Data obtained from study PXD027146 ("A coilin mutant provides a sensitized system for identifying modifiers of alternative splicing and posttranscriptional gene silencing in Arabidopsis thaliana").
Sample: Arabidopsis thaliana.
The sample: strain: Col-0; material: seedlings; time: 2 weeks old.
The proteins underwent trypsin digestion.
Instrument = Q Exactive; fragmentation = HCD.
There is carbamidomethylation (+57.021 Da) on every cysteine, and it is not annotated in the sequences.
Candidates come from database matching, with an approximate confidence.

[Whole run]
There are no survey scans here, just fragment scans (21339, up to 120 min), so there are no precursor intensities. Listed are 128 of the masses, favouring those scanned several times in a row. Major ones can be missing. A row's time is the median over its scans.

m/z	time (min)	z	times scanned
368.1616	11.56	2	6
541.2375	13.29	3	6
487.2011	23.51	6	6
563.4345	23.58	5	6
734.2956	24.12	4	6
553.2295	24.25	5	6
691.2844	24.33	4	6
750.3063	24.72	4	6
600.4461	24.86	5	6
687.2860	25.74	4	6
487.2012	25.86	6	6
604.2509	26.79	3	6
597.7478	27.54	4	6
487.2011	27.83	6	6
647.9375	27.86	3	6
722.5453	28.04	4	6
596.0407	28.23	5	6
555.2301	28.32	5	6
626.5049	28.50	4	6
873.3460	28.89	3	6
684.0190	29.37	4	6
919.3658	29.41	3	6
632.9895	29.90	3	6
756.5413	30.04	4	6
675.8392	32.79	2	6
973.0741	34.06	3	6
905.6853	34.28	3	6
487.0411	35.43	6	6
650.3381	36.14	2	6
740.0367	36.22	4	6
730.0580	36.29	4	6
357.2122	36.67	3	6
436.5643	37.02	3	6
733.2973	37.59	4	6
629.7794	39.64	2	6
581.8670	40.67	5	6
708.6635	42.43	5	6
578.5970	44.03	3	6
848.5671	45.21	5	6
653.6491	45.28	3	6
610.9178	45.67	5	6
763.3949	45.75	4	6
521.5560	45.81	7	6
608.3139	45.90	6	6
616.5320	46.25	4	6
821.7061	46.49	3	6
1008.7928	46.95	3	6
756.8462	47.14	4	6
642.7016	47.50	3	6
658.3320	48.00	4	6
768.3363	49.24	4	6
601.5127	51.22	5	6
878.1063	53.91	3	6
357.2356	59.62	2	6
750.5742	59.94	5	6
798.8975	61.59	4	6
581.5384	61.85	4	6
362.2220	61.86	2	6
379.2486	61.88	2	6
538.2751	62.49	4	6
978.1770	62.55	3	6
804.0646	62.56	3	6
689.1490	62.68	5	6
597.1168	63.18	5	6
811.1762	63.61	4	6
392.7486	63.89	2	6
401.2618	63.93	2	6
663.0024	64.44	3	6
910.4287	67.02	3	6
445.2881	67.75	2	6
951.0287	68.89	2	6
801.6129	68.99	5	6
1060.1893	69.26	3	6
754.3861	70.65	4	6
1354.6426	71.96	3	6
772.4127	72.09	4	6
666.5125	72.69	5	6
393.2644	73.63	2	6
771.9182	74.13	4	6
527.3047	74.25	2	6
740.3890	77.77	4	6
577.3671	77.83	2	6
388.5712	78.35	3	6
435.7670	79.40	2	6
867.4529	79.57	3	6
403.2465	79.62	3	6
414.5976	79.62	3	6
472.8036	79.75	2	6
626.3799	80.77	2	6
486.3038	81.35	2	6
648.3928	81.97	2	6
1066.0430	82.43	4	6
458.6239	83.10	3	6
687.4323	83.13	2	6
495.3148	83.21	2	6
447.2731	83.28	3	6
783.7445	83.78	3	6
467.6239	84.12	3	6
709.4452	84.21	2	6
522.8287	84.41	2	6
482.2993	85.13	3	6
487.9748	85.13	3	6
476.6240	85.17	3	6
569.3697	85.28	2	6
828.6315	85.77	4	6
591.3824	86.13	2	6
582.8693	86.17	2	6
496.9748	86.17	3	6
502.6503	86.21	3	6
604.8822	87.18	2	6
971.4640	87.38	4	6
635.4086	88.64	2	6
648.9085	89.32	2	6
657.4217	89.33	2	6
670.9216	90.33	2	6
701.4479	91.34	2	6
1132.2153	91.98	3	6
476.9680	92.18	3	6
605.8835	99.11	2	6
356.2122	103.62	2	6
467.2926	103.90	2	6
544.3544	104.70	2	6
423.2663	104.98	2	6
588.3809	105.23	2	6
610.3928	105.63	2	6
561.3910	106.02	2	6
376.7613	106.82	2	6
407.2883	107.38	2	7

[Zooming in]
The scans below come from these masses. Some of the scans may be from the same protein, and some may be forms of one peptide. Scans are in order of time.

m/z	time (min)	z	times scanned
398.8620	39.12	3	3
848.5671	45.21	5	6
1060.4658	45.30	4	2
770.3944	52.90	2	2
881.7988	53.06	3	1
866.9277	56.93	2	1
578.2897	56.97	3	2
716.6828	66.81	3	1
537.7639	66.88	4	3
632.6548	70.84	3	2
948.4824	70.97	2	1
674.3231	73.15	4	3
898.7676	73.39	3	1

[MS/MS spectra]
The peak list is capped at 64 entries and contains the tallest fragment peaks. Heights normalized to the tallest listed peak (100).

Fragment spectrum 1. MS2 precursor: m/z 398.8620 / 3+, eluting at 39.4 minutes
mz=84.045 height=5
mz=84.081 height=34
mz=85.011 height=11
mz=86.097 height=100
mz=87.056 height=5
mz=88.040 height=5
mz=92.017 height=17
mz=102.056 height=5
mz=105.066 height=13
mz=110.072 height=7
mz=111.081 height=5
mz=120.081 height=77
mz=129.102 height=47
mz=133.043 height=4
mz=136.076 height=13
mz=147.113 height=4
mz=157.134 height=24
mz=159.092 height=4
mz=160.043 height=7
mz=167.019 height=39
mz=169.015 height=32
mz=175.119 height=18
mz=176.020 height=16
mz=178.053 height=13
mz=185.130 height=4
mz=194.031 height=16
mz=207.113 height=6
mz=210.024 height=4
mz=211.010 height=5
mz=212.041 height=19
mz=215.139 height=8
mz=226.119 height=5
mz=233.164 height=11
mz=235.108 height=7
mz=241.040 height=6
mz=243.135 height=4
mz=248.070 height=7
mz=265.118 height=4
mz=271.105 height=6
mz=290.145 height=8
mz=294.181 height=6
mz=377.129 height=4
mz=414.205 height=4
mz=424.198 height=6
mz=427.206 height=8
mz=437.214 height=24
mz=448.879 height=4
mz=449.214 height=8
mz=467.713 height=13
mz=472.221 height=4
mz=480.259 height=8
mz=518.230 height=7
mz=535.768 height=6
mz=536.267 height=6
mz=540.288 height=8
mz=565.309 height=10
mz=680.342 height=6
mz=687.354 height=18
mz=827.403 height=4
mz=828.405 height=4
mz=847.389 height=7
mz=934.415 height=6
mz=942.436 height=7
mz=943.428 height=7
Peak assignments: y2 (271.105), y3 (427.206), y4 (540.288), y5 (687.354), y6 (847.389), y6++ (424.198), y7 (934.415), y7++ (467.713), a2 (233.164), immonium L/I (86.097), immonium D (88.040), immonium H (110.072), immonium F (120.081), immonium C(cam) (133.043)
Possible sequences:
1) LFSCFIRHD (confidence 0.99)
Source protein: Non-specific phospholipase C4 (NPC4, Q9SRQ7)

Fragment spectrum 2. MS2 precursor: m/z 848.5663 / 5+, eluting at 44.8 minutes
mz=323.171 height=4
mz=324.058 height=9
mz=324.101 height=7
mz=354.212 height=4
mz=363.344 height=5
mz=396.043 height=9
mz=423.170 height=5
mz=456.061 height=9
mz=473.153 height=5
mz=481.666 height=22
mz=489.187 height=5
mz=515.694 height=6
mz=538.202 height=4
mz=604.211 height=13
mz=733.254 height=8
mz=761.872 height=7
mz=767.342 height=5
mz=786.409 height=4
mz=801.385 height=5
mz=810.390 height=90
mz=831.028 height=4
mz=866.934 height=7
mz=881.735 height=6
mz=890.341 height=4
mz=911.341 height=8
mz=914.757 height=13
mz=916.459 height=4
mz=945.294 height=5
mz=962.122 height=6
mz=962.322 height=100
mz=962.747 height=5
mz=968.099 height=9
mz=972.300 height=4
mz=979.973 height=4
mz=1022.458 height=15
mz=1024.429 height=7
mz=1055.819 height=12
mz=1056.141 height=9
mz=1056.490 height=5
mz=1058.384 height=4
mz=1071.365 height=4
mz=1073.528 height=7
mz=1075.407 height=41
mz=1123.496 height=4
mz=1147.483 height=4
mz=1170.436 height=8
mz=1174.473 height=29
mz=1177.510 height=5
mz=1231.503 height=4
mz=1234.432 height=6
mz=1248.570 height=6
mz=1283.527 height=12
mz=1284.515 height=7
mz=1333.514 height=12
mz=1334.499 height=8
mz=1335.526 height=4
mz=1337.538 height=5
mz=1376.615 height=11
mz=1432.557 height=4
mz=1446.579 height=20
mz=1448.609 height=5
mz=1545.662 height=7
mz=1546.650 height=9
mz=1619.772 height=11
Peak assignments: y8 (786.409), y11 (1073.528), y15++ (761.872), y16 (1619.772), y16++ (810.390), y17++ (866.934), y18++ (916.459), y25+++ (881.735), y26+++ (914.757), y27+++ (968.099), y28+++ (1022.458), b4 (489.187), b5 (604.211), b6 (733.254), b8 (962.322), b8++ (481.666), b9 (1075.407), b9++ (538.202), b10 (1174.473), b11 (1337.538), y3-H2O (354.212), y11-NH3 (1056.490), y16-H2O++ (801.385), b8-NH3 (945.294), b8-NH3++ (473.153), b9-NH3 (1058.384), int PPQ (323.171), int YC (324.101), int VYC (423.170)
Possible sequences:
1) DRGCDENDIVYCVDDDDDHVVIPPQSHSEASNAAAQPK (confidence 0.90)
Source protein: Non-specific phospholipase C4 (NPC4, Q9SRQ7)

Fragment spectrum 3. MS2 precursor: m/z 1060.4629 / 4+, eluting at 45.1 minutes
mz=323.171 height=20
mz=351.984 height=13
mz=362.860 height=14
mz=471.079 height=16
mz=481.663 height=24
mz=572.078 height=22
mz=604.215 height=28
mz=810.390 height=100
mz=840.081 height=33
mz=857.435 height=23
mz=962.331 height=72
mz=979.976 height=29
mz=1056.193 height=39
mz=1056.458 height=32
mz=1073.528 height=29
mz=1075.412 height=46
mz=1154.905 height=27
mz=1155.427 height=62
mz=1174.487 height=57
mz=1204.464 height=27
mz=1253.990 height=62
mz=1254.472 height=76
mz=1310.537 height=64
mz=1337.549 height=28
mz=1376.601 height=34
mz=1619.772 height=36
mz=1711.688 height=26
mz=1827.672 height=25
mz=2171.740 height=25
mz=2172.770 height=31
Same neutral mass as scan 2, in a different charge state and at about the same time. Shared peaks include that scan's b8, b8++, b9, b10, b11, y11, y16 and y16++.
Peak assignments: y9 (857.435), y11 (1073.528), y16 (1619.772), y16++ (810.390), b5 (604.215), b8 (962.331), b8++ (481.663), b9 (1075.412), b10 (1174.487), b11 (1337.549), b14 (1711.688), b18 (2171.740), b19++ (1154.905), b20++ (1204.464), b21++ (1253.990), b22++ (1310.537), precursor-NH3++++ (1056.193), int PPQ (323.171)
Possible sequences:
1) DRGCDENDIVYCVDDDDDHVVIPPQSHSEASNAAAQPK (confidence 0.90)
Source protein: Non-specific phospholipase C4 (NPC4, Q9SRQ7)

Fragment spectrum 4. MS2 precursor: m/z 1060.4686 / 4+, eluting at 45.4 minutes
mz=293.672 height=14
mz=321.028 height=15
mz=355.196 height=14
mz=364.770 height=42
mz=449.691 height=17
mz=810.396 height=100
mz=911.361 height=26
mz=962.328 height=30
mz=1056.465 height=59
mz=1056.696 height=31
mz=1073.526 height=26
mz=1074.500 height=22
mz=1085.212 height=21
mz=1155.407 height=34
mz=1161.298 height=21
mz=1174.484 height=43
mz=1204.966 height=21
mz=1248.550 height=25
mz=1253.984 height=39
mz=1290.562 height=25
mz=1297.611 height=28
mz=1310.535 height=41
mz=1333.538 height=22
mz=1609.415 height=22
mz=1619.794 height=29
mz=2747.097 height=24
The same precursor as scan 3 and at about the same time. Shared peaks include scan 3's b8, b10, b21++, b22++, y11, y16 and y16++.
Peak assignments: y11 (1073.526), y13 (1297.611), y16 (1619.794), y16++ (810.396), b8 (962.328), b10 (1174.484), b21++ (1253.984), b22++ (1310.535), y3-NH3 (355.196)
Possible sequences:
1) DRGCDENDIVYCVDDDDDHVVIPPQSHSEASNAAAQPK (confidence 0.60)
Source protein: Non-specific phospholipase C4 (NPC4, Q9SRQ7), if the peptide is right

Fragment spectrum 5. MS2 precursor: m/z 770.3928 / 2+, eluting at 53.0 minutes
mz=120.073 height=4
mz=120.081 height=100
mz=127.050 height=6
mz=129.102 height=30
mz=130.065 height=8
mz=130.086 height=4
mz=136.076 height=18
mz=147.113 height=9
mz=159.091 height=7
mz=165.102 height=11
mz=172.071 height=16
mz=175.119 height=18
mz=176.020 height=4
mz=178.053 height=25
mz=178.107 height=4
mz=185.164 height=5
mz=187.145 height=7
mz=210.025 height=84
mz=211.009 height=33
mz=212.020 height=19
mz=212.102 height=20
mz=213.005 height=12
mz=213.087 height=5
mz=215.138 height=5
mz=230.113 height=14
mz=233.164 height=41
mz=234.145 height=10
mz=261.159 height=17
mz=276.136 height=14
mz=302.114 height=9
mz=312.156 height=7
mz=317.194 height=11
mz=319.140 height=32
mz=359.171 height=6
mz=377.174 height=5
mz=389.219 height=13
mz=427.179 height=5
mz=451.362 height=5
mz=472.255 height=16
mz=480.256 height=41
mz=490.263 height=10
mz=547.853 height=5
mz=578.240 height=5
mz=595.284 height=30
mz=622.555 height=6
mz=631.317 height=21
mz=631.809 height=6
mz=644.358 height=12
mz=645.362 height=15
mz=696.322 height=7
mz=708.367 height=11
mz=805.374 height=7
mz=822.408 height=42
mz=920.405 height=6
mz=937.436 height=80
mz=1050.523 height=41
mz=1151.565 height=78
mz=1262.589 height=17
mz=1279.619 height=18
Peak assignments: y1 (175.119), y3 (317.194), y4 (480.256), y5 (595.284), y6 (708.367), y7 (822.408), y8 (937.436), y9 (1050.523), y10 (1151.565), y11 (1279.619), b2 (261.159), b3 (389.219), b4 (490.263), y7-NH3 (805.374), y8-NH3 (920.405), y11-NH3 (1262.589), y11-H2O++ (631.317), y11-NH3++ (631.809), b4-H2O (472.255), a2 (233.164), int TI-CO (187.145), int QT-H2O (212.102), int TI (215.138), int QT (230.113), int FQ (276.136), immonium F (120.081), immonium Y (136.076)
Possible sequences:
1) LFQTIDNLDYAAR (confidence 0.99)
Source protein: Oxygen-evolving enhancer protein 3-2, chloroplastic (PSBQ2, Q41932)

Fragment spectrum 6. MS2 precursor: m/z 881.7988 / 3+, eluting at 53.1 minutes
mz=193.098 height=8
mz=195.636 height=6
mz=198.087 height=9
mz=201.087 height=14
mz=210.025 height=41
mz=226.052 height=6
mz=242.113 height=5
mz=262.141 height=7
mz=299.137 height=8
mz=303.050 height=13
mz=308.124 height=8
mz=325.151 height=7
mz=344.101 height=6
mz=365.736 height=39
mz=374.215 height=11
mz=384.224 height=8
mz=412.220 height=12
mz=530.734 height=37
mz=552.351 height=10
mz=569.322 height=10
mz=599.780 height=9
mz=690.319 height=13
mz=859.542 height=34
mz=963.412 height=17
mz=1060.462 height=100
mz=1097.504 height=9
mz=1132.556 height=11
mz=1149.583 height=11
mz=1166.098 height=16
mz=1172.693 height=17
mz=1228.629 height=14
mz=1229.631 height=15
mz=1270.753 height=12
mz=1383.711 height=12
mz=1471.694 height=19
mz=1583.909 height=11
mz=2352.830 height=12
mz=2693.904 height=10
Peak assignments: y3 (374.215), y6 (690.319), y9 (963.412), y10 (1060.462), y10++ (530.734), y15 (1471.694), b2 (201.087), b12 (1172.693), b17 (1583.909), int PSG (242.113), int PSGG (299.137), int PSGGL (412.220), int PIKVGG (552.351)
Possible sequences:
1) EAIPIKVGGPPLPSGGLPGTDNSDQAR (confidence 0.60)
Source protein: Oxygen-evolving enhancer protein 3-2, chloroplastic (PSBQ2, Q41932), if the peptide is right

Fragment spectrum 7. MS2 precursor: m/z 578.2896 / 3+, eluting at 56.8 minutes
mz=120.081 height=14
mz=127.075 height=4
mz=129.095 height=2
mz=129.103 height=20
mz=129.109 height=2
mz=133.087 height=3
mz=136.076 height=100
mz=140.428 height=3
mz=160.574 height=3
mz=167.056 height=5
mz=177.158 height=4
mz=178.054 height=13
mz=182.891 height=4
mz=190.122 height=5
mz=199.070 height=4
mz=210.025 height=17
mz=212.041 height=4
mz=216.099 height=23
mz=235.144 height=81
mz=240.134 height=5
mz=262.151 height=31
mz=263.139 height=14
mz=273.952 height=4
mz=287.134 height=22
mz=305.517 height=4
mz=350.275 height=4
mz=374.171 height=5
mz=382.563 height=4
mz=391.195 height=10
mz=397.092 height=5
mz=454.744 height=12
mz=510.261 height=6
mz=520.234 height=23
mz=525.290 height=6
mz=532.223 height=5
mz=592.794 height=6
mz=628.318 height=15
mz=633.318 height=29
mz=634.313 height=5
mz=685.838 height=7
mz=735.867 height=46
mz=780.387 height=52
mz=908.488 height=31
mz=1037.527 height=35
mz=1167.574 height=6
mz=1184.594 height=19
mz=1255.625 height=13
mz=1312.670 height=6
Peak assignments: y2 (262.151), y3 (391.195), y4 (520.234), y5 (633.318), y6 (780.387), y7 (908.488), y7++ (454.744), y8 (1037.527), y9 (1184.594), y9++ (592.794), y10 (1255.625), y10++ (628.318), y12++ (735.867), b2 (263.139), y3-NH3 (374.171), y8-H2O++ (510.261), y9-NH3 (1167.574), a2 (235.144), int TN (216.099), int TNA (287.134), immonium F (120.081), immonium Y (136.076)
Possible sequences:
1) YVTNAFEKFLEESR (confidence 0.99)
Source protein: Non-specific phospholipase C4 (NPC4, Q9SRQ7)

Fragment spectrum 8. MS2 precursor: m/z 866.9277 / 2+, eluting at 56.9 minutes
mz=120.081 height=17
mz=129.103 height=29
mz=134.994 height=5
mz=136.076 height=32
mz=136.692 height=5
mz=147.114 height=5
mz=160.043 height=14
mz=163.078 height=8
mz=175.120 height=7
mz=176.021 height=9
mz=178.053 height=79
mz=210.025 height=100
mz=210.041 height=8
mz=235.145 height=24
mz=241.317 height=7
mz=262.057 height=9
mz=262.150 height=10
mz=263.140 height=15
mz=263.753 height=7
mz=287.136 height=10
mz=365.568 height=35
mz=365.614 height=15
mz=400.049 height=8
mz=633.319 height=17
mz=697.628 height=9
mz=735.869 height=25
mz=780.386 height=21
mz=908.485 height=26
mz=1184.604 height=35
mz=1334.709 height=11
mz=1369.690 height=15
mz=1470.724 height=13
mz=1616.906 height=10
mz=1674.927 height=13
The same neutral mass as scan 7, at another charge and at about the same time. Recurring here: scan 7's b2, y2, y5, y6, y7, y9 and y12++.
Peak assignments: y1 (175.120), y2 (262.150), y5 (633.319), y6 (780.386), y7 (908.485), y9 (1184.604), y11 (1369.690), y12 (1470.724), y12++ (735.869), b2 (263.140), a2 (235.145), int TNA (287.136), immonium F (120.081), immonium Y (136.076)
Possible sequences:
1) YVTNAFEKFLEESR (confidence 0.99)
Source protein: Non-specific phospholipase C4 (NPC4, Q9SRQ7)

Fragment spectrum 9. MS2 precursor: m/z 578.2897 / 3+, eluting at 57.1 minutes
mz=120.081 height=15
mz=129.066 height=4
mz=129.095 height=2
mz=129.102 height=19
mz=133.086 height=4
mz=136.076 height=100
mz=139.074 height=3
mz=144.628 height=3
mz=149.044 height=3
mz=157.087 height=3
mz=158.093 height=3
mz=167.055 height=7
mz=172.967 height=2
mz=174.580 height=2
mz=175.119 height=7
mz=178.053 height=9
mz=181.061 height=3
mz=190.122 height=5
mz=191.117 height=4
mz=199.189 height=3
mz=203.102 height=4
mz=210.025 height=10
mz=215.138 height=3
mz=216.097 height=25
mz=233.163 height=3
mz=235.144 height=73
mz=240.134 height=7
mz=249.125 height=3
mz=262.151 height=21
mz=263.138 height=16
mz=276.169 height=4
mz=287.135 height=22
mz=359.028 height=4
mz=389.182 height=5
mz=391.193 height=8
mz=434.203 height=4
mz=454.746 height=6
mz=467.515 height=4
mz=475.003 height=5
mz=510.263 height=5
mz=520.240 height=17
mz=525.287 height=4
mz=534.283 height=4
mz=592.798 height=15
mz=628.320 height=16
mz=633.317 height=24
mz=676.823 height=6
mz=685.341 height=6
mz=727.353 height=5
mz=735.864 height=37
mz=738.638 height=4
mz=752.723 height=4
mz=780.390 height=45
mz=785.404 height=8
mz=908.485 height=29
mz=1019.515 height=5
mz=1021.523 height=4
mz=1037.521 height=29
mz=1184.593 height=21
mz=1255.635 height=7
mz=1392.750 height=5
Same precursor as scan 7 and at about the same time. The peaks in common include scan 7's y7, y7++, y8, y9, y9++, y10, y10++ and y12++.
Peak assignments: y1 (175.119), y2 (262.151), y3 (391.193), y4 (520.240), y5 (633.317), y6 (780.390), y7 (908.485), y7++ (454.746), y8 (1037.521), y9 (1184.593), y9++ (592.798), y10 (1255.635), y10++ (628.320), y11++ (685.341), y12++ (735.864), y13++ (785.404), b2 (263.138), y1-NH3 (158.093), y8-H2O (1019.515), y8-H2O++ (510.263), y11-NH3++ (676.823), b12-H2O++ (727.353), a2 (235.144), int TN (216.097), int KF (276.169), int TNA (287.135), int TNAF (434.203), immonium F (120.081), immonium Y (136.076)
Possible sequences:
1) YVTNAFEKFLEESR (confidence 0.99)
Source protein: Non-specific phospholipase C4 (NPC4, Q9SRQ7)

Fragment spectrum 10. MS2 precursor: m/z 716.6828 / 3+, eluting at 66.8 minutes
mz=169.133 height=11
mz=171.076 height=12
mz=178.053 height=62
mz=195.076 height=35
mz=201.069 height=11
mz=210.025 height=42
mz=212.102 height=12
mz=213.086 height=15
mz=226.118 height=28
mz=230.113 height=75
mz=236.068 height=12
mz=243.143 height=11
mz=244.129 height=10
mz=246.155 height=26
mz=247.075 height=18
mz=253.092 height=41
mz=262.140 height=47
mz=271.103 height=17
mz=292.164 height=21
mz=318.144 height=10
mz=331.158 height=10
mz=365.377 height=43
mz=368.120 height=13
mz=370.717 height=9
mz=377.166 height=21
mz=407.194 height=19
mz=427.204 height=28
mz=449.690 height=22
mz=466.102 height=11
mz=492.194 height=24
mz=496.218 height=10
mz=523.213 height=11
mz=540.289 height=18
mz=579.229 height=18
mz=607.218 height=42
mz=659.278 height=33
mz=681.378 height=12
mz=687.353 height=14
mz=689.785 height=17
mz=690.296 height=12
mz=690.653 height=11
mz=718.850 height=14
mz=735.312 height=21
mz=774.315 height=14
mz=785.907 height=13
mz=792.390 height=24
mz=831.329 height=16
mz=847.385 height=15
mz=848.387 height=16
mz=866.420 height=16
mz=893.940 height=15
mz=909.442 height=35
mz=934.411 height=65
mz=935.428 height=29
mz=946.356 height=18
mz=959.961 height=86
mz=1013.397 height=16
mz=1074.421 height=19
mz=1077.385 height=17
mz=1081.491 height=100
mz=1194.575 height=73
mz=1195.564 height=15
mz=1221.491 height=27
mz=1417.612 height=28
Relative to scan 1, the neutral mass is about 953.46 Da heavier. Recurring here: scan 1's y2, y3, y4, y5, y6 and y7.
Peak assignments: y2 (271.103), y3 (427.204), y4 (540.289), y5 (687.353), y6 (847.385), y7 (934.411), y8 (1081.491), y9 (1194.575), y11++ (718.850), y12++ (792.390), y14++ (909.442), y15++ (959.961), b2 (230.113), b3 (331.158), y2-H2O (253.092), b2-H2O (212.102), b2-NH3 (213.086), int NK (243.143), int SFFN (496.218), y6 M+1 (848.387)
Possible sequences:
1) TQTSFFNKLFSCFIRHD (confidence 0.99)
Source protein: Non-specific phospholipase C4 (NPC4, Q9SRQ7)

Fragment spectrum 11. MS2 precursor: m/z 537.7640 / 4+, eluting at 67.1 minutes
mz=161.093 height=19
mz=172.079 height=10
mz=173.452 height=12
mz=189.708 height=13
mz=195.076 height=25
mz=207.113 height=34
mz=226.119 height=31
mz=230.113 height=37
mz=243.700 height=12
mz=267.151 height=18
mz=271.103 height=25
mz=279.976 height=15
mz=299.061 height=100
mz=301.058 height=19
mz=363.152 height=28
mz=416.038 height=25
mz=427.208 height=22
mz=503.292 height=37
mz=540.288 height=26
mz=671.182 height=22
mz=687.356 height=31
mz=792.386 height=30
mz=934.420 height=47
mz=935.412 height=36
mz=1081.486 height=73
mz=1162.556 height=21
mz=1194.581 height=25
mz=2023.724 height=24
Same neutral mass as scan 10, in a different charge state and at about the same time. Recurring here: that scan's y2, y3, y4, y5, y7, y8, y9 and y12++.
Peak assignments: y2 (271.103), y3 (427.208), y4 (540.288), y5 (687.356), y7 (934.420), y8 (1081.486), y9 (1194.581), y12++ (792.386), b2 (230.113)
Possible sequences:
1) TQTSFFNKLFSCFIRHD (confidence 0.99)
Source protein: Non-specific phospholipase C4 (NPC4, Q9SRQ7)

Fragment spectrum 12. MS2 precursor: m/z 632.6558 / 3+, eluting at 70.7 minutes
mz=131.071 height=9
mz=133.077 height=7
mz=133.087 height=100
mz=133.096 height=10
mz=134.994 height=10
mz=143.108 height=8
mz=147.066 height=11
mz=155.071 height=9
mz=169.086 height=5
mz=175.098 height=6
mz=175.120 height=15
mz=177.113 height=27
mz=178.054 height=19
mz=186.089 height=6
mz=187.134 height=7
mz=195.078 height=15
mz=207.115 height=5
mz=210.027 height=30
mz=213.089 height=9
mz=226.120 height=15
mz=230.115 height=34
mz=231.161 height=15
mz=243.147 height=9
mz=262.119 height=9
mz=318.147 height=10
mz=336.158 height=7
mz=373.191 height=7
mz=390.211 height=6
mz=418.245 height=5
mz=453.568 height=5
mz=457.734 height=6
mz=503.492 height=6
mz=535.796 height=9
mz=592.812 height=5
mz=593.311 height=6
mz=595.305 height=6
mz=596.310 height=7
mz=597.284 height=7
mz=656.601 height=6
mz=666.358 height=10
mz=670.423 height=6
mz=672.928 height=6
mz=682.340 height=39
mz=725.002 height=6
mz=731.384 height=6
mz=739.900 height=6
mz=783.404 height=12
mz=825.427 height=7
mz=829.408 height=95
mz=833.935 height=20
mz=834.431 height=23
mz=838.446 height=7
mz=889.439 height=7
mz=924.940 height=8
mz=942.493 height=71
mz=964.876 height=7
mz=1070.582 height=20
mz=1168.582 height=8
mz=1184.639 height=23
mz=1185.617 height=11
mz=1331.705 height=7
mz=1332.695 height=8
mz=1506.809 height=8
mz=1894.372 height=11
Relative to scan 10, the neutral mass is about 252.08 Da lighter. Recurring here: that scan's b2. Shifted by that mass: scan 10's y3 to 175.120 (y1 here), y6 to 595.305 (y4 here), y7 to 682.340 (y5 here), y8 to 829.408 (y6 here), y9 to 942.493 (y7 here).
Peak assignments: y1 (175.120), y4 (595.305), y5 (682.340), y6 (829.408), y7 (942.493), y8 (1070.582), y8++ (535.796), y9 (1184.639), y9++ (592.812), y10 (1331.705), y10++ (666.358), y11++ (739.900), y12++ (783.404), y13++ (833.935), b2 (230.115), y3-NH3 (418.245), y11-NH3++ (731.384), y13-NH3++ (825.427), y14-NH3++ (889.439), b2-NH3 (213.089), int NK (243.147), int FN (262.119), int TSF-H2O (318.147), int TSF (336.158), y9++ M+1 (593.311), y13++ M+1 (834.431)
Possible sequences:
1) TQTSFFNKLFSCFIR (confidence 0.99)
Source protein: Non-specific phospholipase C4 (NPC4, Q9SRQ7)

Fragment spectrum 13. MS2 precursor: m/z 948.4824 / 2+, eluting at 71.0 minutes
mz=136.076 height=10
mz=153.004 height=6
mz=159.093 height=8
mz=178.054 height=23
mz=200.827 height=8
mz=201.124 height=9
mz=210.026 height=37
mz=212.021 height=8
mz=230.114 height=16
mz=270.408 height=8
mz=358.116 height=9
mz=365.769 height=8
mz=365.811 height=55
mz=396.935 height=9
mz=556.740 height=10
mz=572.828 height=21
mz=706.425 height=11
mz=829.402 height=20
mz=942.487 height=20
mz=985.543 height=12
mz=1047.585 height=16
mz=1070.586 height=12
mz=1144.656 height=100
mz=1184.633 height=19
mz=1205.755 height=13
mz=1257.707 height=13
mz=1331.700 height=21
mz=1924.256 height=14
The same neutral mass as scan 12, in a different charge state and at about the same time. Shared peaks include scan 12's b2, y6, y7, y8, y9 and y10.
Peak assignments: y6 (829.402), y7 (942.487), y8 (1070.586), y9 (1184.633), y10 (1331.700), b2 (230.114)
Possible sequences:
1) TQTSFFNKLFSCFIR (confidence 0.90)
Source protein: Non-specific phospholipase C4 (NPC4, Q9SRQ7)

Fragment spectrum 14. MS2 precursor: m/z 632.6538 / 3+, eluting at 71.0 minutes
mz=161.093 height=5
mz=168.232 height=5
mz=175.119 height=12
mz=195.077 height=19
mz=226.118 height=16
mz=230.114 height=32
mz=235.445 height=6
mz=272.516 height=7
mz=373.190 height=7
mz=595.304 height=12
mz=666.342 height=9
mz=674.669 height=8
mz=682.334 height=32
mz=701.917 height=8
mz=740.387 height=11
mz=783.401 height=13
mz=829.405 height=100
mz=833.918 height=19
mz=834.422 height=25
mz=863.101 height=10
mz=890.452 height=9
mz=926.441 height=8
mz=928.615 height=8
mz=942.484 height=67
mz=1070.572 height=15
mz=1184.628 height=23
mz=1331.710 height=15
The same precursor as scan 12 and at about the same time. Shared peaks include scan 12's y6, y7, y8, y9, y10, y10++, y12++ and y13++.
Peak assignments: y1 (175.119), y4 (595.304), y5 (682.334), y6 (829.405), y7 (942.484), y8 (1070.572), y9 (1184.628), y10 (1331.710), y10++ (666.342), y12++ (783.401), y13++ (833.918), b2 (230.114), y13++ M+1 (834.422)
Possible sequences:
1) TQTSFFNKLFSCFIR (confidence 0.99)
Source protein: Non-specific phospholipase C4 (NPC4, Q9SRQ7)

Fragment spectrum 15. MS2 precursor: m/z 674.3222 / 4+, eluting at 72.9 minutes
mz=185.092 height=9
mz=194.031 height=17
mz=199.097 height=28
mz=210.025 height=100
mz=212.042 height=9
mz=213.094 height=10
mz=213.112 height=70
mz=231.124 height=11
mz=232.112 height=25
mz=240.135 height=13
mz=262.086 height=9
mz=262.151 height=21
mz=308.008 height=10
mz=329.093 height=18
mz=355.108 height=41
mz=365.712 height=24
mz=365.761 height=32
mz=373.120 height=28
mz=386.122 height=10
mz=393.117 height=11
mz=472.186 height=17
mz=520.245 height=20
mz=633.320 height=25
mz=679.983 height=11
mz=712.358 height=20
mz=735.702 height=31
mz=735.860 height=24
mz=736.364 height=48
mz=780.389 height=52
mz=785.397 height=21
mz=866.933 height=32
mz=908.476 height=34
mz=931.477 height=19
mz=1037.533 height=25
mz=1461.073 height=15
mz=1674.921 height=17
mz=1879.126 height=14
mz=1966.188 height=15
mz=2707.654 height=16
Relative to scan 9, this peptide measures about 961.41 Da heavier. The peaks in common include that scan's y2, y4, y5, y6, y7, y8, y12++ and y13++.
Peak assignments: y2 (262.151), y4 (520.245), y5 (633.320), y6 (780.389), y7 (908.476), y8 (1037.533), y12++ (735.860), y13++ (785.397), y14++ (866.933), y19+++ (735.702), b3-H2O (373.120), b4-H2O (472.186)
Possible sequences:
1) ETCVADASKYVTNAFEKFLEESR (confidence 0.90)
Source protein: Non-specific phospholipase C4 (NPC4, Q9SRQ7)

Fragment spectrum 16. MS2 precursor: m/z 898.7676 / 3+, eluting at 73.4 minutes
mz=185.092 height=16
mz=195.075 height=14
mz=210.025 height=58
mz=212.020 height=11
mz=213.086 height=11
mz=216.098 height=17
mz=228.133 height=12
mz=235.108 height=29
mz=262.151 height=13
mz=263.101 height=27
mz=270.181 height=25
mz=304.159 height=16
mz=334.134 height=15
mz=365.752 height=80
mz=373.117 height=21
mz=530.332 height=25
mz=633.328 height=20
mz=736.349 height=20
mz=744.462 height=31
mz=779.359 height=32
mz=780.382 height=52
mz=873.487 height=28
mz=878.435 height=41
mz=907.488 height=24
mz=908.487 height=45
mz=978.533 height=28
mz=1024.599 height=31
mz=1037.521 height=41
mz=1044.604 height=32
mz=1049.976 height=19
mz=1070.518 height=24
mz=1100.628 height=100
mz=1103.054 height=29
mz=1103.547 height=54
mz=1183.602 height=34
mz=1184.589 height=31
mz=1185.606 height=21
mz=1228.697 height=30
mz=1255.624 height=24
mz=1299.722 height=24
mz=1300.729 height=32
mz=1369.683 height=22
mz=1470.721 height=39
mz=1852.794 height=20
Same neutral mass as scan 15, at another charge. Recurring here: scan 15's y2, y5, y6, y7 and y8.
Peak assignments: y2 (262.151), y5 (633.328), y6 (780.382), y7 (908.487), y8 (1037.521), y9 (1184.589), y10 (1255.624), y11 (1369.683), y12 (1470.721), y19++ (1103.054), b2-H2O (213.086), b3-H2O (373.117), y19++ M+1 (1103.547)
Possible sequences:
1) ETCVADASKYVTNAFEKFLEESR (confidence 0.90)
Source protein: Non-specific phospholipase C4 (NPC4, Q9SRQ7)

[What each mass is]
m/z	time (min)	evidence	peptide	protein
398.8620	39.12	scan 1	LFSCFIRHD	NPC4
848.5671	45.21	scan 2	DRGCDENDIVYCVDDDDDHVVIPPQSHSEASNAAAQPK	NPC4
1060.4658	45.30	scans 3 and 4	DRGCDENDIVYCVDDDDDHVVIPPQSHSEASNAAAQPK	NPC4
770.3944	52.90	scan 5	LFQTIDNLDYAAR	PSBQ2
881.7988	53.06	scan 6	EAIPIKVGGPPLPSGGLPGTDNSDQAR (uncertain)	PSBQ2, if the peptide is right
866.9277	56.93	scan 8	YVTNAFEKFLEESR	NPC4
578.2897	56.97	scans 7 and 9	YVTNAFEKFLEESR	NPC4
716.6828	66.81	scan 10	TQTSFFNKLFSCFIRHD	NPC4
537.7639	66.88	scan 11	TQTSFFNKLFSCFIRHD	NPC4
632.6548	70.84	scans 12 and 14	TQTSFFNKLFSCFIR	NPC4
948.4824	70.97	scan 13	TQTSFFNKLFSCFIR	NPC4
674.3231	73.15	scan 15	ETCVADASKYVTNAFEKFLEESR	NPC4
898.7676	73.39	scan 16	ETCVADASKYVTNAFEKFLEESR	NPC4

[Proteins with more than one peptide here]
- Scans 1, 2, 3, 7, 8, 9, 10, 11, 12, 13, 14, 15 and 16: 6 peptides of Non-specific phospholipase C4 (NPC4, Q9SRQ7). These scans cover residues 458-480 and 484-538 of its 538 residues. Scan 4 may belong here too.